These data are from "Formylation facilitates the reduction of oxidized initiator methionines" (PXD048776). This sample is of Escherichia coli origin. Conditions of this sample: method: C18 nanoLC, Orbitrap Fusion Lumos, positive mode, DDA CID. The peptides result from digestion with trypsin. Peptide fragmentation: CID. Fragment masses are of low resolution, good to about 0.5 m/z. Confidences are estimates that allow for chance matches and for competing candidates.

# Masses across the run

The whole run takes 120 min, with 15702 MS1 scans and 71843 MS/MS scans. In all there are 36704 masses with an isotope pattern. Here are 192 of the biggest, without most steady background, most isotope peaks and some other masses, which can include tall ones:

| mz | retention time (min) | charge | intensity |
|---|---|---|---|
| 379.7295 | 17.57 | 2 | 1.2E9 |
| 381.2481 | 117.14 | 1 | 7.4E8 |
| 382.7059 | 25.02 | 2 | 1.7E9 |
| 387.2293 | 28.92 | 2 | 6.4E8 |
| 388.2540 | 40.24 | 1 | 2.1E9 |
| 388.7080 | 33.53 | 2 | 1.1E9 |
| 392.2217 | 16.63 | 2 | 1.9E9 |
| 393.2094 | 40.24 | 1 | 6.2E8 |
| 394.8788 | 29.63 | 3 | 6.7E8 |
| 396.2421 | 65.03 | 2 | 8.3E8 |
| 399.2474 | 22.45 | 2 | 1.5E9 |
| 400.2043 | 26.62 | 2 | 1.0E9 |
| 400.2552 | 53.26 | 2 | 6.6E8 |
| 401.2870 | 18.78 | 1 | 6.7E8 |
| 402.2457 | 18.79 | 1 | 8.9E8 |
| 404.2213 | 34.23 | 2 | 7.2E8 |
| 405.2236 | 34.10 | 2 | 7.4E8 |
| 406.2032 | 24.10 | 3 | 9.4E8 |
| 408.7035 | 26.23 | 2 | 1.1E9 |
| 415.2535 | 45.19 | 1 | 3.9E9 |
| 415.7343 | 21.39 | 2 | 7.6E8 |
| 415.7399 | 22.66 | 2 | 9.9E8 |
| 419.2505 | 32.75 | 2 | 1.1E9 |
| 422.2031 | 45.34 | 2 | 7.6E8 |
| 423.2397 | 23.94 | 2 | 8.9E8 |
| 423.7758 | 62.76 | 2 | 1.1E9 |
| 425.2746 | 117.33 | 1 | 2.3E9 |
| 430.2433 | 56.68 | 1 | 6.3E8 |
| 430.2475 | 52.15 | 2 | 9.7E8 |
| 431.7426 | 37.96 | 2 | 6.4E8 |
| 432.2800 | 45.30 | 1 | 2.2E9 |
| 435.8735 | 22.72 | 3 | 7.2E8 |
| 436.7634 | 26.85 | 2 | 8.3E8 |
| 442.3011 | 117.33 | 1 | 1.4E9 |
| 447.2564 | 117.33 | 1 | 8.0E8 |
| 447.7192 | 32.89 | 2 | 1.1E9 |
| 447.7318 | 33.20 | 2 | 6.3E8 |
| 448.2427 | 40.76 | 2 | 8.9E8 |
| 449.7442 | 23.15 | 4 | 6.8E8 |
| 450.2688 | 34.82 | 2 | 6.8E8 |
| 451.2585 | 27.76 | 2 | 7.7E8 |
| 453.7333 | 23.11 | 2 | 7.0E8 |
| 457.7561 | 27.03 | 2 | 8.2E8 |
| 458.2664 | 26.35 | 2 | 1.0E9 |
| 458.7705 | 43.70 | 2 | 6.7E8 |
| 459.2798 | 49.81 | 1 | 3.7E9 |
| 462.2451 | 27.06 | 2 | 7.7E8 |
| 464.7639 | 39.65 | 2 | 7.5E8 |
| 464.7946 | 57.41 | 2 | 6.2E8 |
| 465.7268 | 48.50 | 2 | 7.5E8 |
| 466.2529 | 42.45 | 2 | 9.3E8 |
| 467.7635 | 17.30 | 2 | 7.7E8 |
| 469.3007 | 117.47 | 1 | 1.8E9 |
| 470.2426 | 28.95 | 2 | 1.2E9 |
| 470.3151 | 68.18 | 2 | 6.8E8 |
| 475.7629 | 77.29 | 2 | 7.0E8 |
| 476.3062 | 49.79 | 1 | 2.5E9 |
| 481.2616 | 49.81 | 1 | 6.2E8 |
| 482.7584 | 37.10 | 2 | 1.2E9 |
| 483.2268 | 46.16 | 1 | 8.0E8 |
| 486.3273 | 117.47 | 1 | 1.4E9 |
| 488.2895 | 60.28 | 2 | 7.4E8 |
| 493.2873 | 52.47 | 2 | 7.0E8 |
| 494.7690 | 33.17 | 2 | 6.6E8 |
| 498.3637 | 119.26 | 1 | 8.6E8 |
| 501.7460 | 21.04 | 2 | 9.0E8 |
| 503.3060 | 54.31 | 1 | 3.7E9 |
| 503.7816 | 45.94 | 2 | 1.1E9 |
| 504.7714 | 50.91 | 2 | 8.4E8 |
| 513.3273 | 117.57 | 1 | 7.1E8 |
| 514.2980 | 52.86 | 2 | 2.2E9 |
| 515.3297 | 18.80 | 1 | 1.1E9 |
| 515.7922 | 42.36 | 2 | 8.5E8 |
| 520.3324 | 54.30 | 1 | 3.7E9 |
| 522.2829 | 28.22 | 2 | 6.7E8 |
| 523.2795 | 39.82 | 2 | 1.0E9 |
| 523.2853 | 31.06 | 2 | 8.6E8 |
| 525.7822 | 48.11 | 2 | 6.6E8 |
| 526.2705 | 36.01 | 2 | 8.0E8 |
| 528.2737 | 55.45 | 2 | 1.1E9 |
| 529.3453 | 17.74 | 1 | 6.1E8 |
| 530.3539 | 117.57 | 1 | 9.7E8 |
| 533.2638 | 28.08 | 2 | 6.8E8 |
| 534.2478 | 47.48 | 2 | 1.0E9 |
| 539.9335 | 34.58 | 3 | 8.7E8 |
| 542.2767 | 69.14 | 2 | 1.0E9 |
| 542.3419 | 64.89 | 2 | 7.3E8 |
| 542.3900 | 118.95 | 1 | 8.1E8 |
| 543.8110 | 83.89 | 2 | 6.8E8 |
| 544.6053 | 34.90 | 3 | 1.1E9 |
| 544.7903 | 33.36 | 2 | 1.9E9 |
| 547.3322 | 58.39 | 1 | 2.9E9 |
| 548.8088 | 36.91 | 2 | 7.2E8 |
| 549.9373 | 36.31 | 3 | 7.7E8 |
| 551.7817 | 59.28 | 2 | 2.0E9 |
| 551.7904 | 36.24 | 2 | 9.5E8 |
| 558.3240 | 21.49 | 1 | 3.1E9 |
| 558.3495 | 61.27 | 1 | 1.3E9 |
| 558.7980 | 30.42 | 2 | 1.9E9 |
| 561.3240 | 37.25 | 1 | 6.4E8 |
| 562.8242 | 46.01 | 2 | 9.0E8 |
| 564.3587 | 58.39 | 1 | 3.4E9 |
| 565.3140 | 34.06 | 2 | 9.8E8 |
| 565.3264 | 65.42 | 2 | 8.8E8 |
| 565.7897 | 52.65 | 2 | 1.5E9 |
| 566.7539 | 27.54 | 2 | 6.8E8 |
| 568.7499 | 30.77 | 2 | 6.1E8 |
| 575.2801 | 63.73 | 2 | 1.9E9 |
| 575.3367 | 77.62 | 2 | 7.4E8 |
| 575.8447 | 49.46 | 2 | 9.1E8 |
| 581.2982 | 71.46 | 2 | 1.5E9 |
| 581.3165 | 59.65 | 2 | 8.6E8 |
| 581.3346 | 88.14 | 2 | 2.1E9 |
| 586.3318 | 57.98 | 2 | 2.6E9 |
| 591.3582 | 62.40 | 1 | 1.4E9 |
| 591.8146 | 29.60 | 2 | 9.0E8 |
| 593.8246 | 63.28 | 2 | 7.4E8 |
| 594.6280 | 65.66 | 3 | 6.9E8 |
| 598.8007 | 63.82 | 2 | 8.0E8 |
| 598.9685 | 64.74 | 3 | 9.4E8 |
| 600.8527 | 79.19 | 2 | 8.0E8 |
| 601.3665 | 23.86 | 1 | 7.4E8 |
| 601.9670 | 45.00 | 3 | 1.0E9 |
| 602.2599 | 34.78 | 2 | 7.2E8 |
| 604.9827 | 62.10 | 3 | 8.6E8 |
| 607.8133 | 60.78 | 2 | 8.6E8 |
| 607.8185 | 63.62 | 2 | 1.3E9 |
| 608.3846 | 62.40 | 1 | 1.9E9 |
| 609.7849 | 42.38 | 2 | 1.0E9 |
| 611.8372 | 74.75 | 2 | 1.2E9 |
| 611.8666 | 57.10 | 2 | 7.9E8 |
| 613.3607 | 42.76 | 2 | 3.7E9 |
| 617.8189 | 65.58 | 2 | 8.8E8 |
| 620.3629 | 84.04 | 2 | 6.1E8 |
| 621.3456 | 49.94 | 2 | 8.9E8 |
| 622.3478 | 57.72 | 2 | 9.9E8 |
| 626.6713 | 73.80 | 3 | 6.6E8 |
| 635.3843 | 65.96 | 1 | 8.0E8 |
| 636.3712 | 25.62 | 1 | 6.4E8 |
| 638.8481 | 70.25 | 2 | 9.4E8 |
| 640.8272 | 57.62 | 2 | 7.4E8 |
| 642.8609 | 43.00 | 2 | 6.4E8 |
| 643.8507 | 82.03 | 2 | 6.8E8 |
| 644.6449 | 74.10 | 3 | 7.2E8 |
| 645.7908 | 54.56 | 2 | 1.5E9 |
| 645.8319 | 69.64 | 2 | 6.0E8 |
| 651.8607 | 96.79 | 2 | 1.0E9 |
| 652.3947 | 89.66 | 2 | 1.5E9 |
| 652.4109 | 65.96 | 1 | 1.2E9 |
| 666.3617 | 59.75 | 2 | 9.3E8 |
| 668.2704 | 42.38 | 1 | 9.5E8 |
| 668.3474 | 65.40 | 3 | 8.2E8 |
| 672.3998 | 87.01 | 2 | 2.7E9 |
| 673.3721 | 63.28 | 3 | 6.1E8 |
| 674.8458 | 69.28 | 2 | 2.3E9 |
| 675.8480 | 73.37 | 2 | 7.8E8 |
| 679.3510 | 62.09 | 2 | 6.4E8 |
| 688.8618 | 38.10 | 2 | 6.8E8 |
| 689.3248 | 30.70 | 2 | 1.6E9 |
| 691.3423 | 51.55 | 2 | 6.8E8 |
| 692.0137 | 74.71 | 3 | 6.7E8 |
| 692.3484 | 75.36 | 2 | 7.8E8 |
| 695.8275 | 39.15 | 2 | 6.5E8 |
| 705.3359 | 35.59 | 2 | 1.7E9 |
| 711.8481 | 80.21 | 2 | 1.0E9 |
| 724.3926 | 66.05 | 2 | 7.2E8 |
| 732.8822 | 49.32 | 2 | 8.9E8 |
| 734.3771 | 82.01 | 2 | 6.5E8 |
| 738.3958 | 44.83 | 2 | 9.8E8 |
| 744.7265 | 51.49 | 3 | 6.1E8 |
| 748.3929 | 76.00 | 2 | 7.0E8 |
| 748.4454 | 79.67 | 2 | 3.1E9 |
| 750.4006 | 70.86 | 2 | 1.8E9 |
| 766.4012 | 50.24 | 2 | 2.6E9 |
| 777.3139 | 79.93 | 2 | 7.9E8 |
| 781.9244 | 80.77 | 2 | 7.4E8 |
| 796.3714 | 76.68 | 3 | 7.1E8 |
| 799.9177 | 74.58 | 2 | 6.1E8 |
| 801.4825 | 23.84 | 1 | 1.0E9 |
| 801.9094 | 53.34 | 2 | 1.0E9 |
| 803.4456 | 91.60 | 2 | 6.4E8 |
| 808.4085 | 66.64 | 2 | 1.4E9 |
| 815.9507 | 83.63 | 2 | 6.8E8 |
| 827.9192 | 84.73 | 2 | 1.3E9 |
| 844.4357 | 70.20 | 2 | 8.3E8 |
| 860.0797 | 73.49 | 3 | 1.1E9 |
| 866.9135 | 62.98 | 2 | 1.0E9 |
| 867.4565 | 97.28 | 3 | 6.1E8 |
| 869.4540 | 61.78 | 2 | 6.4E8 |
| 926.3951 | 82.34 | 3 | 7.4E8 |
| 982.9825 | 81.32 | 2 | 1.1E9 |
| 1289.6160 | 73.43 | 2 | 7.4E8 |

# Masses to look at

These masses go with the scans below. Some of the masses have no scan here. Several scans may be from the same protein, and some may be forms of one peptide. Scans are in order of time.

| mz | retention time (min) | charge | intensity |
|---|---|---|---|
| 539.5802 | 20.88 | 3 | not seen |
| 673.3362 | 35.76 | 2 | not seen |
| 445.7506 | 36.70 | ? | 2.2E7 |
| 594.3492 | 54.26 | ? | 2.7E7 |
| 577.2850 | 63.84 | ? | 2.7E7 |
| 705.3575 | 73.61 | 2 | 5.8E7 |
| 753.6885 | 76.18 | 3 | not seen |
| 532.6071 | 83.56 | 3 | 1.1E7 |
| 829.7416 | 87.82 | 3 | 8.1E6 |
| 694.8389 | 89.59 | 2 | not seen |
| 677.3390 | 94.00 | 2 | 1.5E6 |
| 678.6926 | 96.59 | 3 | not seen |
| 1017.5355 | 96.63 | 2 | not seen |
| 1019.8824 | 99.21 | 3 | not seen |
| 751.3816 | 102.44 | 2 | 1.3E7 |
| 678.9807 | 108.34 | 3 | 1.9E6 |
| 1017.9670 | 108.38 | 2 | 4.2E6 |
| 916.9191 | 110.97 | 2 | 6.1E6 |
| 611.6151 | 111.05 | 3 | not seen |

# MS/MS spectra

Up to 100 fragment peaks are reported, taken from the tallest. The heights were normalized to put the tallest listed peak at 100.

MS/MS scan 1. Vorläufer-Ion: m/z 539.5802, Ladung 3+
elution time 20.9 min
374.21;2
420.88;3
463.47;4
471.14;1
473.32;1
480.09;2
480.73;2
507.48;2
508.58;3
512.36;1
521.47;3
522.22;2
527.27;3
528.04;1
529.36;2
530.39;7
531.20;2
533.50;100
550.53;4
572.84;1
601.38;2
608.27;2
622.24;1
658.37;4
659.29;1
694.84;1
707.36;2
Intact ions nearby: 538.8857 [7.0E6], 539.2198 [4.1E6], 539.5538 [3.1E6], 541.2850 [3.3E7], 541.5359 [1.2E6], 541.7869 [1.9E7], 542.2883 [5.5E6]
Leading candidate: GHLSEM[+15.9949]C[+57.0215]QGAGVQAR
Certainty: probable
Assigned peaks:
  530.39 y5
  658.37 y7
  533.50 prec-H2O(3+)
  531.20 y5 M+1
  659.29 y7 M+1

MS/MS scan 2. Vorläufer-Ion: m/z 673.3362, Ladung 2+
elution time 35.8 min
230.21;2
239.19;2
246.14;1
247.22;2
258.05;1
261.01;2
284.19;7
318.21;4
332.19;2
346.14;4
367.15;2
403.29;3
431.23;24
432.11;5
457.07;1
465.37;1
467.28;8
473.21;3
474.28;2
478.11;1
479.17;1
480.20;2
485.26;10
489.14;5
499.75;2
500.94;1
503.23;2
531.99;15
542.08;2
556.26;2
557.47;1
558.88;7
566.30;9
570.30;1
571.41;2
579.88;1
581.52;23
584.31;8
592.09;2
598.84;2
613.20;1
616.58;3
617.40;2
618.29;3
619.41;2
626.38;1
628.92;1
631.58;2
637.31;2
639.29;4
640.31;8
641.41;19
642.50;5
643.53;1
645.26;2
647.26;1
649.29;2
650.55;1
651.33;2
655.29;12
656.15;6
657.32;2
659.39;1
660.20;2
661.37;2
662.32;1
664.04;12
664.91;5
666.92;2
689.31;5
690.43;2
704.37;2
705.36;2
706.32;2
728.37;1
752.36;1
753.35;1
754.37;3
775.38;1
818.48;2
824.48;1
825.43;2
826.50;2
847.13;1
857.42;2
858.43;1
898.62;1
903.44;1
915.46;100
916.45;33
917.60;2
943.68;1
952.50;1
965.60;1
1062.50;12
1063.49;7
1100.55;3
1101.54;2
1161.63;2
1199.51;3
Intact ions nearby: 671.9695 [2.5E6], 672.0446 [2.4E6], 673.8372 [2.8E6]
Leading candidate: LAVM[+15.9949]PEAENEVK
Certainty: confident
Assigned peaks:
  489.14 y4
  618.29 y5
  689.31 y6
  818.48 y7
  915.46 y8
  1062.50 y9
  531.99 y9(2+)
  1161.63 y10
  581.52 y10(2+)
  284.19 b3
  431.23 b4
  657.32 b6
  857.42 b8
  1100.55 b10
  1199.51 b11
  639.29 b6-H2O
  403.29 a4
  664.04 prec-H2O(2+)
  432.11 b4 M+1
  690.43 y6 M+1
  858.43 b8 M+1
  916.45 y8 M+1
  1063.49 y9 M+1
  1101.54 b10 M+1

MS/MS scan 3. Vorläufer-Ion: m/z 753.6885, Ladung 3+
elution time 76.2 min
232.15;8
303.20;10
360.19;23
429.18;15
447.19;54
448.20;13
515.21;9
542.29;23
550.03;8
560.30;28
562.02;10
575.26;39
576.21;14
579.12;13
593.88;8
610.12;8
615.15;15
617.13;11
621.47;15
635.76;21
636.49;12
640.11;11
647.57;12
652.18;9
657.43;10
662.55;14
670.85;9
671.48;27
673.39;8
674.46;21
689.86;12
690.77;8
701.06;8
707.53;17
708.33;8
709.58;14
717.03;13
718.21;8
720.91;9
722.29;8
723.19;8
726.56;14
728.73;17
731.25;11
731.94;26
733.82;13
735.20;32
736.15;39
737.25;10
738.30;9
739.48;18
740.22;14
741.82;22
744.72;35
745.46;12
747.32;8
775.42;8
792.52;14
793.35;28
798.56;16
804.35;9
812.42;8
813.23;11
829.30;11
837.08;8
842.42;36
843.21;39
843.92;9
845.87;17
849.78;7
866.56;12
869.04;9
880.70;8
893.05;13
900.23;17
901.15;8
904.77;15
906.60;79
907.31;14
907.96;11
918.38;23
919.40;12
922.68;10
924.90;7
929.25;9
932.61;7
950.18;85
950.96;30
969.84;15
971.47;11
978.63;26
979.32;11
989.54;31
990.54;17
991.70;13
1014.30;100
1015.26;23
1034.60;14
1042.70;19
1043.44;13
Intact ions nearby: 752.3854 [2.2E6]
Leading candidate: ALC[+57.0215]DEHGIM[+15.9949]LIADEVQSGAGR as its M+1 isotope
Certainty: confident
Assigned peaks:
  232.15 y2
  303.20 y3
  360.19 y4
  447.19 y5
  575.26 y6
  674.46 y7
  918.38 y9
  989.54 y10
  1043.44 b9
  670.85 b12(2+)
  842.42 b15(2+)
  906.60 b16(2+)
  950.18 b17(2+)
  978.63 b18(2+)
  1014.30 b19(2+)
  1042.70 b20(2+)
  429.18 y5-H2O
  448.20 y5 M+1
  576.21 y6 M+1
  919.40 y9 M+1
  990.54 y10 M+1

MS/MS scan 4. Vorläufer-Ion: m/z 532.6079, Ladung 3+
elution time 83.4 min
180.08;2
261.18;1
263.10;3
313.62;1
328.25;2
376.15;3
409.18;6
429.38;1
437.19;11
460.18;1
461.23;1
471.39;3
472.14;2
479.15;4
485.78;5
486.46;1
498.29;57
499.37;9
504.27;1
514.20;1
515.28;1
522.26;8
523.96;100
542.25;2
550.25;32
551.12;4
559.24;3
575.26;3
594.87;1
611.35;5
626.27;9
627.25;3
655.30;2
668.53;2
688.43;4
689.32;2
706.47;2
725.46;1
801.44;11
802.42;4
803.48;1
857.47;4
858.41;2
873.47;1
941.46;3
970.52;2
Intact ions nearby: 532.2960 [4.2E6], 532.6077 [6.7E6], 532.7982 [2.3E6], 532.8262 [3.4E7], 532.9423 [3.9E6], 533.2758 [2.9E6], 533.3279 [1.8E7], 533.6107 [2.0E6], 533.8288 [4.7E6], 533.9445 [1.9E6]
Leading candidate: IAATNAISDIFAM[+15.9949]GGK
Certainty: confident
Assigned peaks:
  479.15 y5
  626.27 y6
  941.46 y9
  706.47 y14(2+)
  542.25 b6
  857.47 b9
  970.52 b10
  485.78 b10(2+)
  559.24 b11(2+)
  668.53 b13(2+)
  611.35 y12-H2O(2+)
  550.25 b11-H2O(2+)
  627.25 y6 M+1
  858.41 b9 M+1

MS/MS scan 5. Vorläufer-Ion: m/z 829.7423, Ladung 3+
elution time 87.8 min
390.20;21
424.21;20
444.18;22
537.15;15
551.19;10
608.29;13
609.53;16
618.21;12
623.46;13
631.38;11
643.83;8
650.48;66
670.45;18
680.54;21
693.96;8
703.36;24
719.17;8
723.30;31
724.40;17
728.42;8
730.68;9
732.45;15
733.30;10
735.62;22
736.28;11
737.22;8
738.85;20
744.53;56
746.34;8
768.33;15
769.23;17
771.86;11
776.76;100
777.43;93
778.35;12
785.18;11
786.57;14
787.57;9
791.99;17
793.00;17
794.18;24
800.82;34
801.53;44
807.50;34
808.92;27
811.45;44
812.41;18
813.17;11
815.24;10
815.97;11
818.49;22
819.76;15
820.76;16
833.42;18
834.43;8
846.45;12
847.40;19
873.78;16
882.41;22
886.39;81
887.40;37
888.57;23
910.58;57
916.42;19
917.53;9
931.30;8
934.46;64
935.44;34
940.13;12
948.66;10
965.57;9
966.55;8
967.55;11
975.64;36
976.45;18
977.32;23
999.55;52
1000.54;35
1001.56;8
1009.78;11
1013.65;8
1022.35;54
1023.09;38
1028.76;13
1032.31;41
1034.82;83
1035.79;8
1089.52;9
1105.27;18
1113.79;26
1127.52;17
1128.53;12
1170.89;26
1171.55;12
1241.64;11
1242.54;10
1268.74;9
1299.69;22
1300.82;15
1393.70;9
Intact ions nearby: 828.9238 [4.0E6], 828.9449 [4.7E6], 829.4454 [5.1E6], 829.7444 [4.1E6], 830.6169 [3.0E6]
Leading candidate: unidentified

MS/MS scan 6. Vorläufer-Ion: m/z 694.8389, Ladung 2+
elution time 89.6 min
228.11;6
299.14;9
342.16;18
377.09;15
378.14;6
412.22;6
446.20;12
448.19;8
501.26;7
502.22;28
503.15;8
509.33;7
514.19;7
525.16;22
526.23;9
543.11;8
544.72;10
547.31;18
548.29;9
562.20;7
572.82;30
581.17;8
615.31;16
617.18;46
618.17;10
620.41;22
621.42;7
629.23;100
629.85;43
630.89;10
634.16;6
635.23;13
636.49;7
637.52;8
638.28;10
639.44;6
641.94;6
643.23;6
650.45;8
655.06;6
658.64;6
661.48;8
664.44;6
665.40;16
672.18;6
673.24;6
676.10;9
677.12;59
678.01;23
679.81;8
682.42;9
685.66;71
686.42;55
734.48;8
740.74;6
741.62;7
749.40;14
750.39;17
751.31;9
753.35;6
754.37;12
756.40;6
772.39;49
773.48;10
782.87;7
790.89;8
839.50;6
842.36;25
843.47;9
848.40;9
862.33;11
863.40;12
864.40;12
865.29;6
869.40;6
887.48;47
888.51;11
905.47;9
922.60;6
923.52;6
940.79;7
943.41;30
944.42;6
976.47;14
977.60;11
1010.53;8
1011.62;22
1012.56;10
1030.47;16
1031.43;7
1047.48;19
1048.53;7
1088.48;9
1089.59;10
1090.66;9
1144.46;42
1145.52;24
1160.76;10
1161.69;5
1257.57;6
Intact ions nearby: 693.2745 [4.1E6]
Leading candidate: DLLC[+57.0215]DPQTSGGLL
Certainty: confident
Assigned peaks:
  446.20 y5
  547.31 y6
  772.39 y8
  887.48 y9
  1047.48 y10
  342.16 b3
  502.22 b4
  617.18 b5
  842.36 b7
  943.41 b8
  1030.47 b9
  1144.46 b11
  1257.57 b12
  228.11 y2-NH3
  754.37 y8-H2O
  869.40 y9-H2O
  685.66 prec-H2O(2+)
  503.15 b4 M+1
  548.29 y6 M+1
  618.17 b5 M+1
  773.48 y8 M+1
  843.47 b7 M+1
  888.51 y9 M+1
  944.42 b8 M+1
  1031.43 b9 M+1
  1048.53 y10 M+1
  1145.52 b11 M+1

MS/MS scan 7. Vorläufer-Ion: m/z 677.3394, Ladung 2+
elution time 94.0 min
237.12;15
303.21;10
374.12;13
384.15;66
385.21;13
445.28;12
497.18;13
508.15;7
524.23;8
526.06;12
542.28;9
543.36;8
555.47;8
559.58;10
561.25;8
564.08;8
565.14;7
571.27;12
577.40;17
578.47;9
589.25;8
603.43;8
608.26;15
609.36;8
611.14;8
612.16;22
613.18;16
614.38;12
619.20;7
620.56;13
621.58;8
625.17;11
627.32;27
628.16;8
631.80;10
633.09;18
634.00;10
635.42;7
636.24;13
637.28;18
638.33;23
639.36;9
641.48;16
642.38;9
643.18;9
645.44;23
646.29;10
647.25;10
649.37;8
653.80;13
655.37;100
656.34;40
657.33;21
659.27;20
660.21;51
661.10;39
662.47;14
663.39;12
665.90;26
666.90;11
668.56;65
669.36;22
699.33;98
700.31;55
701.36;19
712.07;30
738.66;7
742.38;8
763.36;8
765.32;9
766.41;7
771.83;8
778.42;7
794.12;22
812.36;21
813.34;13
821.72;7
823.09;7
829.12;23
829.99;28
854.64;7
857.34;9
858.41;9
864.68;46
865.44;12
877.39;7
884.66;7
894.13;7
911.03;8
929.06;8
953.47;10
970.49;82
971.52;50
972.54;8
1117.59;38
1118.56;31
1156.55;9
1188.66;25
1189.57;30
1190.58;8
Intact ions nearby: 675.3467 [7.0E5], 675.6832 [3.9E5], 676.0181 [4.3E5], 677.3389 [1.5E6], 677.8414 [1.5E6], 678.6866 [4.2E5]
Against scan 4, this peptide measures about 242.14 Da lighter. Recurring here: that scan's b6, b9 and b10. Shifted by that mass: scan 4's y5 to 237.12 (y2 here), y6 to 384.15 (y3 here), y9 to 699.33 (y6 here).
Leading candidate: IAATNAISDIFAM[+15.9949]
Certainty: confident
Assigned peaks:
  237.12 y2
  384.15 y3
  497.18 y4
  612.16 y5
  699.33 y6
  812.36 y7
  542.28 b6
  655.37 b7
  742.38 b8
  857.34 b9
  970.49 b10
  1117.59 b11
  1188.66 b12
  524.23 b6-H2O
  637.28 b7-H2O
  638.33 b7-NH3
  953.47 b10-NH3
  668.56 prec-H2O(2+)
  385.21 y3 M+1
  639.36 b7-NH3 M+1
  656.34 b7 M+1
  700.31 y6 M+1
  813.34 y7 M+1
  971.52 b10 M+1
  1118.56 b11 M+1

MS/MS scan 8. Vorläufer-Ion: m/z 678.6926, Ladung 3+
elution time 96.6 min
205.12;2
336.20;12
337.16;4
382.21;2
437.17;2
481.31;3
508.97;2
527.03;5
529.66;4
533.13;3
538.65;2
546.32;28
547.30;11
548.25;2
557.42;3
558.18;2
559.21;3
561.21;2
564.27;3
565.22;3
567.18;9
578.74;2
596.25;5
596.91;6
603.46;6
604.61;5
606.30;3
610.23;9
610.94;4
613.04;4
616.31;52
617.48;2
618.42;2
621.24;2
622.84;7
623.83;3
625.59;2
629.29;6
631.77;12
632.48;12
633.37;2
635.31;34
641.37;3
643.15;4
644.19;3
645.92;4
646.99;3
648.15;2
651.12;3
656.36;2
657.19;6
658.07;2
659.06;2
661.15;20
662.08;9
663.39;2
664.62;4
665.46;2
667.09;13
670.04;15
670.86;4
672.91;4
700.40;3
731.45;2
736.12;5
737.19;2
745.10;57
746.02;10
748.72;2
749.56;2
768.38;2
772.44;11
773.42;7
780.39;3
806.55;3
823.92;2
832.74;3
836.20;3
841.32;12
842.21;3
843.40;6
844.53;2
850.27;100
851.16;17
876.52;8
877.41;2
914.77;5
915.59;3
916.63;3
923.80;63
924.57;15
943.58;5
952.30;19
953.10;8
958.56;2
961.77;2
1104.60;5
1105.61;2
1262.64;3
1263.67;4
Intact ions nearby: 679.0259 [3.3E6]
Leading candidate: QAGIALAGGHSIDAPEPIFGL
Certainty: confident
Assigned peaks:
  336.20 y3
  546.32 y5
  772.44 y7
  843.40 y8
  958.56 y9
  876.52 b10
  1262.64 b14
  631.77 b14(2+)
  745.10 b16(2+)
  850.27 b18(2+)
  923.80 b19(2+)
  952.30 b20(2+)
  841.32 b18-H2O(2+) or b18-NH3(2+)
  547.30 y5 M+1
  773.42 y7 M+1
  844.53 y8 M+1
  877.41 b10 M+1

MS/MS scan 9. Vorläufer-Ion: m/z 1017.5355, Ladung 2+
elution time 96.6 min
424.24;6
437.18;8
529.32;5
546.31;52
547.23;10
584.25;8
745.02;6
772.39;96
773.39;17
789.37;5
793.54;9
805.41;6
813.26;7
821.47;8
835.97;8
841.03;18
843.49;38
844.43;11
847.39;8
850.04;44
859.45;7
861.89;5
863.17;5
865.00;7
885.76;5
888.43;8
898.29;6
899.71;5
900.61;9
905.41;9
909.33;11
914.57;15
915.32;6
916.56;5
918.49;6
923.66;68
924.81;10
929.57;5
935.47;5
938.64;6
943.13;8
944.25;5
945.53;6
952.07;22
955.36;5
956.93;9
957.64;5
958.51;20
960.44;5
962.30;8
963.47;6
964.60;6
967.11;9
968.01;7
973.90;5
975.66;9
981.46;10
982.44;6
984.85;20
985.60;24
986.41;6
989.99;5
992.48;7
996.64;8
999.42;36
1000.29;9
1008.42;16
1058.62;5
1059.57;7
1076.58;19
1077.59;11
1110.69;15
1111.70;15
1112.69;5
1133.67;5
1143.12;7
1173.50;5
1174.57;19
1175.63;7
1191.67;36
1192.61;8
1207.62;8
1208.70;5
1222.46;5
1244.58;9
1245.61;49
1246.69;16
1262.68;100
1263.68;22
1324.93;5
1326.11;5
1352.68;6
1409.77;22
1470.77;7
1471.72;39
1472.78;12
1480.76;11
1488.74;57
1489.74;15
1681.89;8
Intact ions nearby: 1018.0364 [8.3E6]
The same neutral mass as scan 8, in a different charge state and at about the same time. Recurring here: scan 8's b14, b18(2+), b19(2+), b20(2+), y5, y7, y8 and y9.
Leading candidate: QAGIALAGGHSIDAPEPIFGL
Certainty: confident
Assigned peaks:
  546.31 y5
  772.39 y7
  843.49 y8
  958.51 y9
  1352.68 y13
  1409.77 y14
  1480.76 y15
  963.47 b11
  1076.58 b12
  1191.67 b13
  1262.68 b14
  1488.74 b16
  793.54 b17(2+)
  850.04 b18(2+)
  923.66 b19(2+)
  952.07 b20(2+)
  529.32 y5-NH3
  424.24 b5-NH3
  859.45 b10-NH3
  945.53 b11-H2O
  1058.62 b12-H2O
  1059.57 b12-NH3
  1174.57 b13-NH3
  1244.58 b14-H2O
  1245.61 b14-NH3
  1470.77 b16-H2O
  1471.72 b16-NH3
  1681.89 b18-NH3
  1008.42 prec-H2O(2+)
  547.23 y5 M+1
  773.39 y7 M+1
  844.43 y8 M+1
  1077.59 b12 M+1
  1175.63 b13-NH3 M+1
  1192.61 b13 M+1
  1246.69 b14-NH3 M+1
  1263.68 b14 M+1
  1472.78 b16-NH3 M+1
  1489.74 b16 M+1

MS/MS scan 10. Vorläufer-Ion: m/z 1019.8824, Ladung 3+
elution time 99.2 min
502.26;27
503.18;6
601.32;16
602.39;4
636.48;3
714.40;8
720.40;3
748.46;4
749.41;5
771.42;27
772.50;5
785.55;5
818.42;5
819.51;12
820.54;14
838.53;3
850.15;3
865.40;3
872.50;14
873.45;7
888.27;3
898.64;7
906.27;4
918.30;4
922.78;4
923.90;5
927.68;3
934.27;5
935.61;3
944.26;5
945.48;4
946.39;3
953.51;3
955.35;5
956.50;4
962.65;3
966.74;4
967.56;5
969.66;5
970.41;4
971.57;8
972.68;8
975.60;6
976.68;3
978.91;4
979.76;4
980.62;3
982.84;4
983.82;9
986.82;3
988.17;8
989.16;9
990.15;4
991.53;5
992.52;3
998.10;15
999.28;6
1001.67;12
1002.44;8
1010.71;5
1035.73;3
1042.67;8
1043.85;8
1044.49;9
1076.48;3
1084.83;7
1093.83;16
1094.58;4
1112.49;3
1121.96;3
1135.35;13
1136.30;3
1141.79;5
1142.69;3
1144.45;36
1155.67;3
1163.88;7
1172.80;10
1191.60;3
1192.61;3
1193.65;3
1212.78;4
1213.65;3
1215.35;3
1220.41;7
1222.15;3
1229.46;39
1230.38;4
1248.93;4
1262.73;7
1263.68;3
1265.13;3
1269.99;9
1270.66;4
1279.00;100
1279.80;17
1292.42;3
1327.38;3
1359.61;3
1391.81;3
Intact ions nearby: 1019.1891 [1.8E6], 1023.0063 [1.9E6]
Against scan 9, this peptide measures about 1023.57 Da heavier. Shared peaks include that scan's b12, b13 and b14.
Leading candidate: QAGIALAGGHSIDAPEPIFGLAVTGIVPTER
Certainty: confident
Assigned peaks:
  502.26 y4
  601.32 y5
  714.40 y6
  771.42 y7
  872.50 y8
  971.57 y9
  1042.67 y10
  1155.67 y11
  1212.78 y12
  991.53 y19(2+)
  1076.48 b12
  1191.60 b13
  1262.73 b14
  1044.49 b22(2+)
  1093.83 b23(2+)
  1144.45 b24(2+)
  1172.80 b25(2+)
  1229.46 b26(2+)
  1279.00 b27(2+)
  1135.35 b24-H2O(2+)
  503.18 y4 M+1
  602.39 y5 M+1
  772.50 y7 M+1
  873.45 y8 M+1
  1213.65 y12 M+1
  1263.68 b14 M+1

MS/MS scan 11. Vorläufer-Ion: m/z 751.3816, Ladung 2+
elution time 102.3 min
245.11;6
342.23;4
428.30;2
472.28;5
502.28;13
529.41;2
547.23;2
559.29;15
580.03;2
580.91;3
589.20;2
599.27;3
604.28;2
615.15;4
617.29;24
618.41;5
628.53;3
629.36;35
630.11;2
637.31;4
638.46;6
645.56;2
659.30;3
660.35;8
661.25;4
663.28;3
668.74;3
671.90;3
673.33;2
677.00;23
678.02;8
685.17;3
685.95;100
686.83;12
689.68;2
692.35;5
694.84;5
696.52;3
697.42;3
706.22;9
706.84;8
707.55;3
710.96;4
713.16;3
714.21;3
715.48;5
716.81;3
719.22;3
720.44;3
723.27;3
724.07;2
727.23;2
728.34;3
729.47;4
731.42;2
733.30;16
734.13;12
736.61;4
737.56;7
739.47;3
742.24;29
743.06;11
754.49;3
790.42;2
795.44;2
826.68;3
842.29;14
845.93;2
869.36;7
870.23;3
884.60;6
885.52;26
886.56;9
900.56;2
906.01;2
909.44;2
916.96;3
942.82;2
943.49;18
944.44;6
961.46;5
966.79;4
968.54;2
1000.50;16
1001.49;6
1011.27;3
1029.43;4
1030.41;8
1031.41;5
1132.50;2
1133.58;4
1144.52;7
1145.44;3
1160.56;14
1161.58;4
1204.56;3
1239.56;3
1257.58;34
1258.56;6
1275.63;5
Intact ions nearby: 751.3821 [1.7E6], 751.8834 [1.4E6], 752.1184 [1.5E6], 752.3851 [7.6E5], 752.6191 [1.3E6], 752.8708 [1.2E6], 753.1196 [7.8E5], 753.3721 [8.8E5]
Against scan 6, the neutral mass is about 113.09 Da heavier. Recurring here: scan 6's b3, b4, b5, b7, b8, b9, b11 and b12. Moved by the same mass: that scan's y5 to 559.29 (y6 here), y6 to 660.35 (y7 here), y8 to 885.52 (y9 here), y9 to 1000.50 (y10 here), y10 to 1160.56 (y11 here).
Leading candidate: DLLC[+57.0215]DPQTSGGLLL
Certainty: confident
Assigned peaks:
  245.11 y2
  472.28 y5
  559.29 y6
  660.35 y7
  885.52 y9
  1000.50 y10
  1160.56 y11
  342.23 b3
  502.28 b4
  617.29 b5
  842.29 b7
  943.49 b8
  1030.41 b9
  1144.52 b11
  1257.58 b12
  599.27 b5-H2O
  1239.56 b12-H2O
  589.20 a5
  742.24 prec-H2O(2+)
  618.41 b5 M+1
  661.25 y7 M+1
  886.56 y9 M+1
  944.44 b8 M+1
  1001.49 y10 M+1
  1031.41 b9 M+1
  1145.44 b11 M+1
  1161.58 y11 M+1
  1258.56 b12 M+1

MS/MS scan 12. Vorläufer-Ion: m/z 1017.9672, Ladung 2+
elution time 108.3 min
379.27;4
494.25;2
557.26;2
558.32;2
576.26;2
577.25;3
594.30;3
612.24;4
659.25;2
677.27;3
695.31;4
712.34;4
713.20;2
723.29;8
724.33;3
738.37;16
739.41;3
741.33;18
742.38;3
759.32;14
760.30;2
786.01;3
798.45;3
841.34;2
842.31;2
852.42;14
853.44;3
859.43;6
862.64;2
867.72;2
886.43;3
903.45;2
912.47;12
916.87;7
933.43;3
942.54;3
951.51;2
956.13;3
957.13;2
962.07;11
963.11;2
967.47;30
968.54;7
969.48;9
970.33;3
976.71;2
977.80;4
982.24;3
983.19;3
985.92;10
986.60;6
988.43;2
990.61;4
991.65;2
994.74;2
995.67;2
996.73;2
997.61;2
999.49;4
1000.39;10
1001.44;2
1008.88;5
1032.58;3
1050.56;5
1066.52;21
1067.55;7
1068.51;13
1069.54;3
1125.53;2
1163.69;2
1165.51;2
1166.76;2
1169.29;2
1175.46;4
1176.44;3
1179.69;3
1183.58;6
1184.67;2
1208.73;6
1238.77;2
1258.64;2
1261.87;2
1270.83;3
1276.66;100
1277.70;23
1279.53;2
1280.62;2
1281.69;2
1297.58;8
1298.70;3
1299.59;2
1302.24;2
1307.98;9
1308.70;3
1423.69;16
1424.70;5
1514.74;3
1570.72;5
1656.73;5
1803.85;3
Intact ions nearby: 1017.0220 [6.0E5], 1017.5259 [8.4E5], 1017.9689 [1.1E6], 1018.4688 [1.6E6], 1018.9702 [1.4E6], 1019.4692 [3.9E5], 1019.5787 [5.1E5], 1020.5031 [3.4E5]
Leading candidate: TTDFFM[+15.9949]PIVDNPFDFGR
Certainty: confident
Assigned peaks:
  379.27 y3
  494.25 y4
  738.37 y6
  852.42 y7
  967.47 y8
  1066.52 y9
  1179.69 y10
  1276.66 y11
  1423.69 y12
  712.34 y12(2+)
  1570.72 y13
  859.43 y14(2+)
  612.24 b5
  759.32 b6
  969.48 b8
  1068.51 b9
  1183.58 b10
  1297.58 b11
  1656.73 b14
  1803.85 b15
  1258.64 y11-H2O
  594.30 b5-H2O
  741.33 b6-H2O
  951.51 b8-H2O
  1050.56 b9-H2O
  1165.51 b10-H2O
  1279.53 b11-H2O
  739.41 y6 M+1
  742.38 b6-H2O M+1
  760.30 b6 M+1
  853.44 y7 M+1
  968.54 y8 M+1
  970.33 b8 M+1
  1067.55 y9 M+1
  1069.54 b9 M+1
  1184.67 b10 M+1
  1277.70 y11 M+1
  1298.70 b11 M+1
  1424.70 y12 M+1

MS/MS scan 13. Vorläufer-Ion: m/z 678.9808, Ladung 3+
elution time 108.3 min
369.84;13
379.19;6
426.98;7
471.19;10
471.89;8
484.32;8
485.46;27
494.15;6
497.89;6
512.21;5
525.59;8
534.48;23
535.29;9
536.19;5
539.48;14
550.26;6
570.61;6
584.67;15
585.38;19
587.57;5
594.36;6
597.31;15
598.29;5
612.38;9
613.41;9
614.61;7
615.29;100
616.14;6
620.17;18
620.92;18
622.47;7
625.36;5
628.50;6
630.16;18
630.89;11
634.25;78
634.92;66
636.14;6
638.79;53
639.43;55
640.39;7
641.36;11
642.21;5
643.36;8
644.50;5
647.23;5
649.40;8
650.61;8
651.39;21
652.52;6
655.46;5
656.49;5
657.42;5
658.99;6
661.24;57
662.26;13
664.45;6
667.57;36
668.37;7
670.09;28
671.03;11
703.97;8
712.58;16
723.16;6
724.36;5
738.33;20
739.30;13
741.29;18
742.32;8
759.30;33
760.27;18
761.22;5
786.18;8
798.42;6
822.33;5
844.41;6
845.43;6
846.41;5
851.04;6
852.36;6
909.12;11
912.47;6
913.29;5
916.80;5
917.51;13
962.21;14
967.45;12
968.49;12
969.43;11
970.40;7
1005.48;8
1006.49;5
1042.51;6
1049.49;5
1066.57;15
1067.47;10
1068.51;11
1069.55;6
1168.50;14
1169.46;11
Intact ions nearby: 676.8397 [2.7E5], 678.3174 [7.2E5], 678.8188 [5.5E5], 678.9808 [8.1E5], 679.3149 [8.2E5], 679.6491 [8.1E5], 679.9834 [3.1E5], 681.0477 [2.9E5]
Same neutral mass as scan 12, in a different charge state and at about the same time. Recurring here: that scan's b6, b9, y3, y4, y6, y7, y9 and y12(2+).
Leading candidate: TTDFFM[+15.9949]PIVDNPFDFGR
Certainty: confident
Assigned peaks:
  379.19 y3
  494.15 y4
  641.36 y5
  738.33 y6
  369.84 y6(2+)
  852.36 y7
  484.32 y8(2+)
  1066.57 y9
  638.79 y11(2+)
  712.58 y12(2+)
  786.18 y13(2+)
  612.38 b5
  759.30 b6
  485.46 b8(2+)
  1068.51 b9
  649.40 b11(2+)
  741.29 b6-H2O
  967.45 y8 or y16(2+)
  642.21 y5 M+1
  742.32 b6-H2O M+1
  760.27 b6 M+1
  1067.47 y9 M+1
  1069.55 b9 M+1

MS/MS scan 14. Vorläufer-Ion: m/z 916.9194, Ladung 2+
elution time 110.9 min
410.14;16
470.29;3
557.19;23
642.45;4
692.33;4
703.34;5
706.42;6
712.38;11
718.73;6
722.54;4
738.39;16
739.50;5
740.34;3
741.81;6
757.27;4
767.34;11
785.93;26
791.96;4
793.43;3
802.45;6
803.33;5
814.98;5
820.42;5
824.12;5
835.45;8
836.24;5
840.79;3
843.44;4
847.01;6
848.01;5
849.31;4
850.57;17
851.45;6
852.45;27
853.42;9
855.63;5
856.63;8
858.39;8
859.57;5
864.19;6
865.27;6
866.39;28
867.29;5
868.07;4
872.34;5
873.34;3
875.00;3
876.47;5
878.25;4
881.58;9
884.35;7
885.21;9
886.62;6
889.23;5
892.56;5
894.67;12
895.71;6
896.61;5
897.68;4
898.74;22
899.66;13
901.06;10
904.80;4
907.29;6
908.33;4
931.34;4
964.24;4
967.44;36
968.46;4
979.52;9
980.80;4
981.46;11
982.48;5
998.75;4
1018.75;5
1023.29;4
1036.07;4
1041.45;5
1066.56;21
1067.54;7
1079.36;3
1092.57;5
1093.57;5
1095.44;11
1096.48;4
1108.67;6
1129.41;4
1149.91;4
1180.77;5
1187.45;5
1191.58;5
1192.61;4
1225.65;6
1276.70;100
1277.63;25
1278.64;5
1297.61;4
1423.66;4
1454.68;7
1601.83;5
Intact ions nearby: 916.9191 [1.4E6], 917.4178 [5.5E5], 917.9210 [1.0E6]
Compared with scan 12, the neutral mass is about 202.10 Da lighter. The peaks in common include scan 12's y6, y7, y8, y9, y11, y12 and y12(2+). Shifted by that mass: that scan's b5 to 410.14 (b3 here), b6 to 557.19 (b4 here), b8 to 767.34 (b6 here), b9 to 866.39 (b7 here), b10 to 981.46 (b8 here).
Leading candidate: DFFM[+15.9949]PIVDNPFDFGR
Certainty: confident
Assigned peaks:
  738.39 y6
  852.45 y7
  967.44 y8
  1066.56 y9
  1276.70 y11
  1423.66 y12
  712.38 y12(2+)
  785.93 y13(2+)
  410.14 b3
  557.19 b4
  767.34 b6
  866.39 b7
  981.46 b8
  1095.44 b9
  1454.68 b12
  1601.83 b13
  835.45 y7-NH3
  850.57 y14-H2O(2+)
  853.42 y7 M+1
  867.29 b7 M+1
  968.46 y8 M+1
  982.48 b8 M+1
  1096.48 b9 M+1
  1277.63 y11 M+1

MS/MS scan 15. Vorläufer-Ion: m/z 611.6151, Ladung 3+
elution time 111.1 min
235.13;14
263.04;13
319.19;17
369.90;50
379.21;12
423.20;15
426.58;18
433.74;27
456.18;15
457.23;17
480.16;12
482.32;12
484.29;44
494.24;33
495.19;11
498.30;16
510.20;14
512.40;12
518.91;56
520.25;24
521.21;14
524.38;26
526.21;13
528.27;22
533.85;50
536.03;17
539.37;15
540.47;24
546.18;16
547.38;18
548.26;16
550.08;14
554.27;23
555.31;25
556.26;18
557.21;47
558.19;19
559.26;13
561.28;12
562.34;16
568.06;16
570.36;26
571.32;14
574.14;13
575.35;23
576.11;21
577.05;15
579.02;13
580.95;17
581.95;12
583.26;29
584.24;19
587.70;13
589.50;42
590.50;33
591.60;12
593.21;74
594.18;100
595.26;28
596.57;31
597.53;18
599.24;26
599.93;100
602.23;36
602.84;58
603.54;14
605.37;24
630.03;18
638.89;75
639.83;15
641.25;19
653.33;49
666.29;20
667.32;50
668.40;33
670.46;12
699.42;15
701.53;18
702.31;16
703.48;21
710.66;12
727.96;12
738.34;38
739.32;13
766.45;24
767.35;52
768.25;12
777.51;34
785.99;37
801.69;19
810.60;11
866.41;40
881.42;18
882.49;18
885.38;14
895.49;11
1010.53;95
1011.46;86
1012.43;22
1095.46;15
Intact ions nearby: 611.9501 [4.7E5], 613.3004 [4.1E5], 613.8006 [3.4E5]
The same neutral mass as scan 14, at another charge and at about the same time. Shared peaks include scan 14's b4, b6, b7, b9, y6 and y13(2+).
Leading candidate: DFFM[+15.9949]PIVDNPFDFGR
Certainty: confident
Assigned peaks:
  379.21 y3
  494.24 y4
  641.25 y5
  738.34 y6
  369.90 y6(2+)
  484.29 y8(2+)
  533.85 y9(2+)
  638.89 y11(2+)
  785.99 y13(2+)
  263.04 b2
  557.21 b4
  767.35 b6
  866.41 b7
  433.74 b7(2+)
  1095.46 b9
  670.46 b11(2+)
  727.96 b12(2+)
  235.13 a2
  495.19 y4 M+1
  558.19 b4 M+1
  739.32 y6 M+1
  768.25 b6 M+1

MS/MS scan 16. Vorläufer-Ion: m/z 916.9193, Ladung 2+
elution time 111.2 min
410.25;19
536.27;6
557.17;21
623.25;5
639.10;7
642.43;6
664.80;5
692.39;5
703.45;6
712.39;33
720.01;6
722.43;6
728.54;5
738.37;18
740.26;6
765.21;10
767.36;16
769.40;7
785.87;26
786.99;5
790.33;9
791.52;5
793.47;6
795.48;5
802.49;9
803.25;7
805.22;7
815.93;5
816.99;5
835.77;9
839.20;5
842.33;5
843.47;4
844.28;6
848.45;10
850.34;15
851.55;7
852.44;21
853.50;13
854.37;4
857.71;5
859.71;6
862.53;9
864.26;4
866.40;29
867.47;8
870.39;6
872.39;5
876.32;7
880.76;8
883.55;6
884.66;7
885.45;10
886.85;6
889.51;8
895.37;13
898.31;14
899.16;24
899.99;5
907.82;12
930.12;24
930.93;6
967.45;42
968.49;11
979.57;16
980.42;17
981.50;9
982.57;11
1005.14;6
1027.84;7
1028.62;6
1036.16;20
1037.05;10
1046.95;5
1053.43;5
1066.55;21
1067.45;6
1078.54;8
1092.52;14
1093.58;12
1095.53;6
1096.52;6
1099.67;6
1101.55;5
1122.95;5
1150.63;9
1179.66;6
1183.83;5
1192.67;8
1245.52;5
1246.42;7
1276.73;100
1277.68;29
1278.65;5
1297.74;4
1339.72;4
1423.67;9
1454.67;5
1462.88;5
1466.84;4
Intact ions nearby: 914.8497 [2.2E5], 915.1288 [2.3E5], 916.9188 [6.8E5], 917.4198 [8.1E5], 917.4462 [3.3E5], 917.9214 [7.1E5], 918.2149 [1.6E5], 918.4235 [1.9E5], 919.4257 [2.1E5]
Same precursor as scan 14 and at about the same time. Recurring here: scan 14's y6, y7, y8, y9, y11, y12, y12(2+) and y13(2+).
Leading candidate: DFFM[+15.9949]PIVDNPFDFGR
Certainty: confident
Assigned peaks:
  738.37 y6
  852.44 y7
  967.45 y8
  1066.55 y9
  1179.66 y10
  1276.73 y11
  1423.67 y12
  712.39 y12(2+)
  785.87 y13(2+)
  410.25 b3
  557.17 b4
  767.36 b6
  866.40 b7
  981.50 b8
  1095.53 b9
  1192.67 b10
  1339.72 b11
  1454.67 b12
  848.45 b7-H2O
  1078.54 b9-NH3
  907.82 prec-H2O(2+)
  853.50 y7 M+1
  867.47 b7 M+1
  968.49 y8 M+1
  1067.45 y9 M+1
  1277.68 y11 M+1

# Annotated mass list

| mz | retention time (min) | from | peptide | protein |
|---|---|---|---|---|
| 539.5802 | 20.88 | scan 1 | GHLSEM[+15.9949]C[+57.0215]QGAGVQAR | selD |
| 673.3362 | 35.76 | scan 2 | LAVM[+15.9949]PEAENEVK | selD |
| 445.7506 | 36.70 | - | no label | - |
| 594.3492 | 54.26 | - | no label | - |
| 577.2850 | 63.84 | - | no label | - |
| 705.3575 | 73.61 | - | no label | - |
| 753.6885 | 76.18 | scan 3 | ALC[+57.0215]DEHGIM[+15.9949]LIADEVQSGAGR as its M+1 isotope | gabT |
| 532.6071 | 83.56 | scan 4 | IAATNAISDIFAM[+15.9949]GGK | selD |
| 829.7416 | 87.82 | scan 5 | no label | - |
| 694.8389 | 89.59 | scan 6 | DLLC[+57.0215]DPQTSGGLL | selD |
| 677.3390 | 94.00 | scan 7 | IAATNAISDIFAM[+15.9949] | selD |
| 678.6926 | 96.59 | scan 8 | QAGIALAGGHSIDAPEPIFGL | selD |
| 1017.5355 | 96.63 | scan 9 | QAGIALAGGHSIDAPEPIFGL | selD |
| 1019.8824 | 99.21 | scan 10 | QAGIALAGGHSIDAPEPIFGLAVTGIVPTER | selD |
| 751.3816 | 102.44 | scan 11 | DLLC[+57.0215]DPQTSGGLLL | selD |
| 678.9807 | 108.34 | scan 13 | TTDFFM[+15.9949]PIVDNPFDFGR | selD |
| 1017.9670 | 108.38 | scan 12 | TTDFFM[+15.9949]PIVDNPFDFGR | selD |
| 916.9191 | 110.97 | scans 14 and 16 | DFFM[+15.9949]PIVDNPFDFGR | selD |
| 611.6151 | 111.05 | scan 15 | DFFM[+15.9949]PIVDNPFDFGR | selD |

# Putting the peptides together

- Scans 1, 2, 4, 6, 7, 8, 9, 10, 11, 12, 13, 14, 15 and 16: 10 peptides of Selenide, water dikinase (selD, P16456). These scans cover residues 66-98, 131-161, 235-249 and 294-318 of its 347 residues.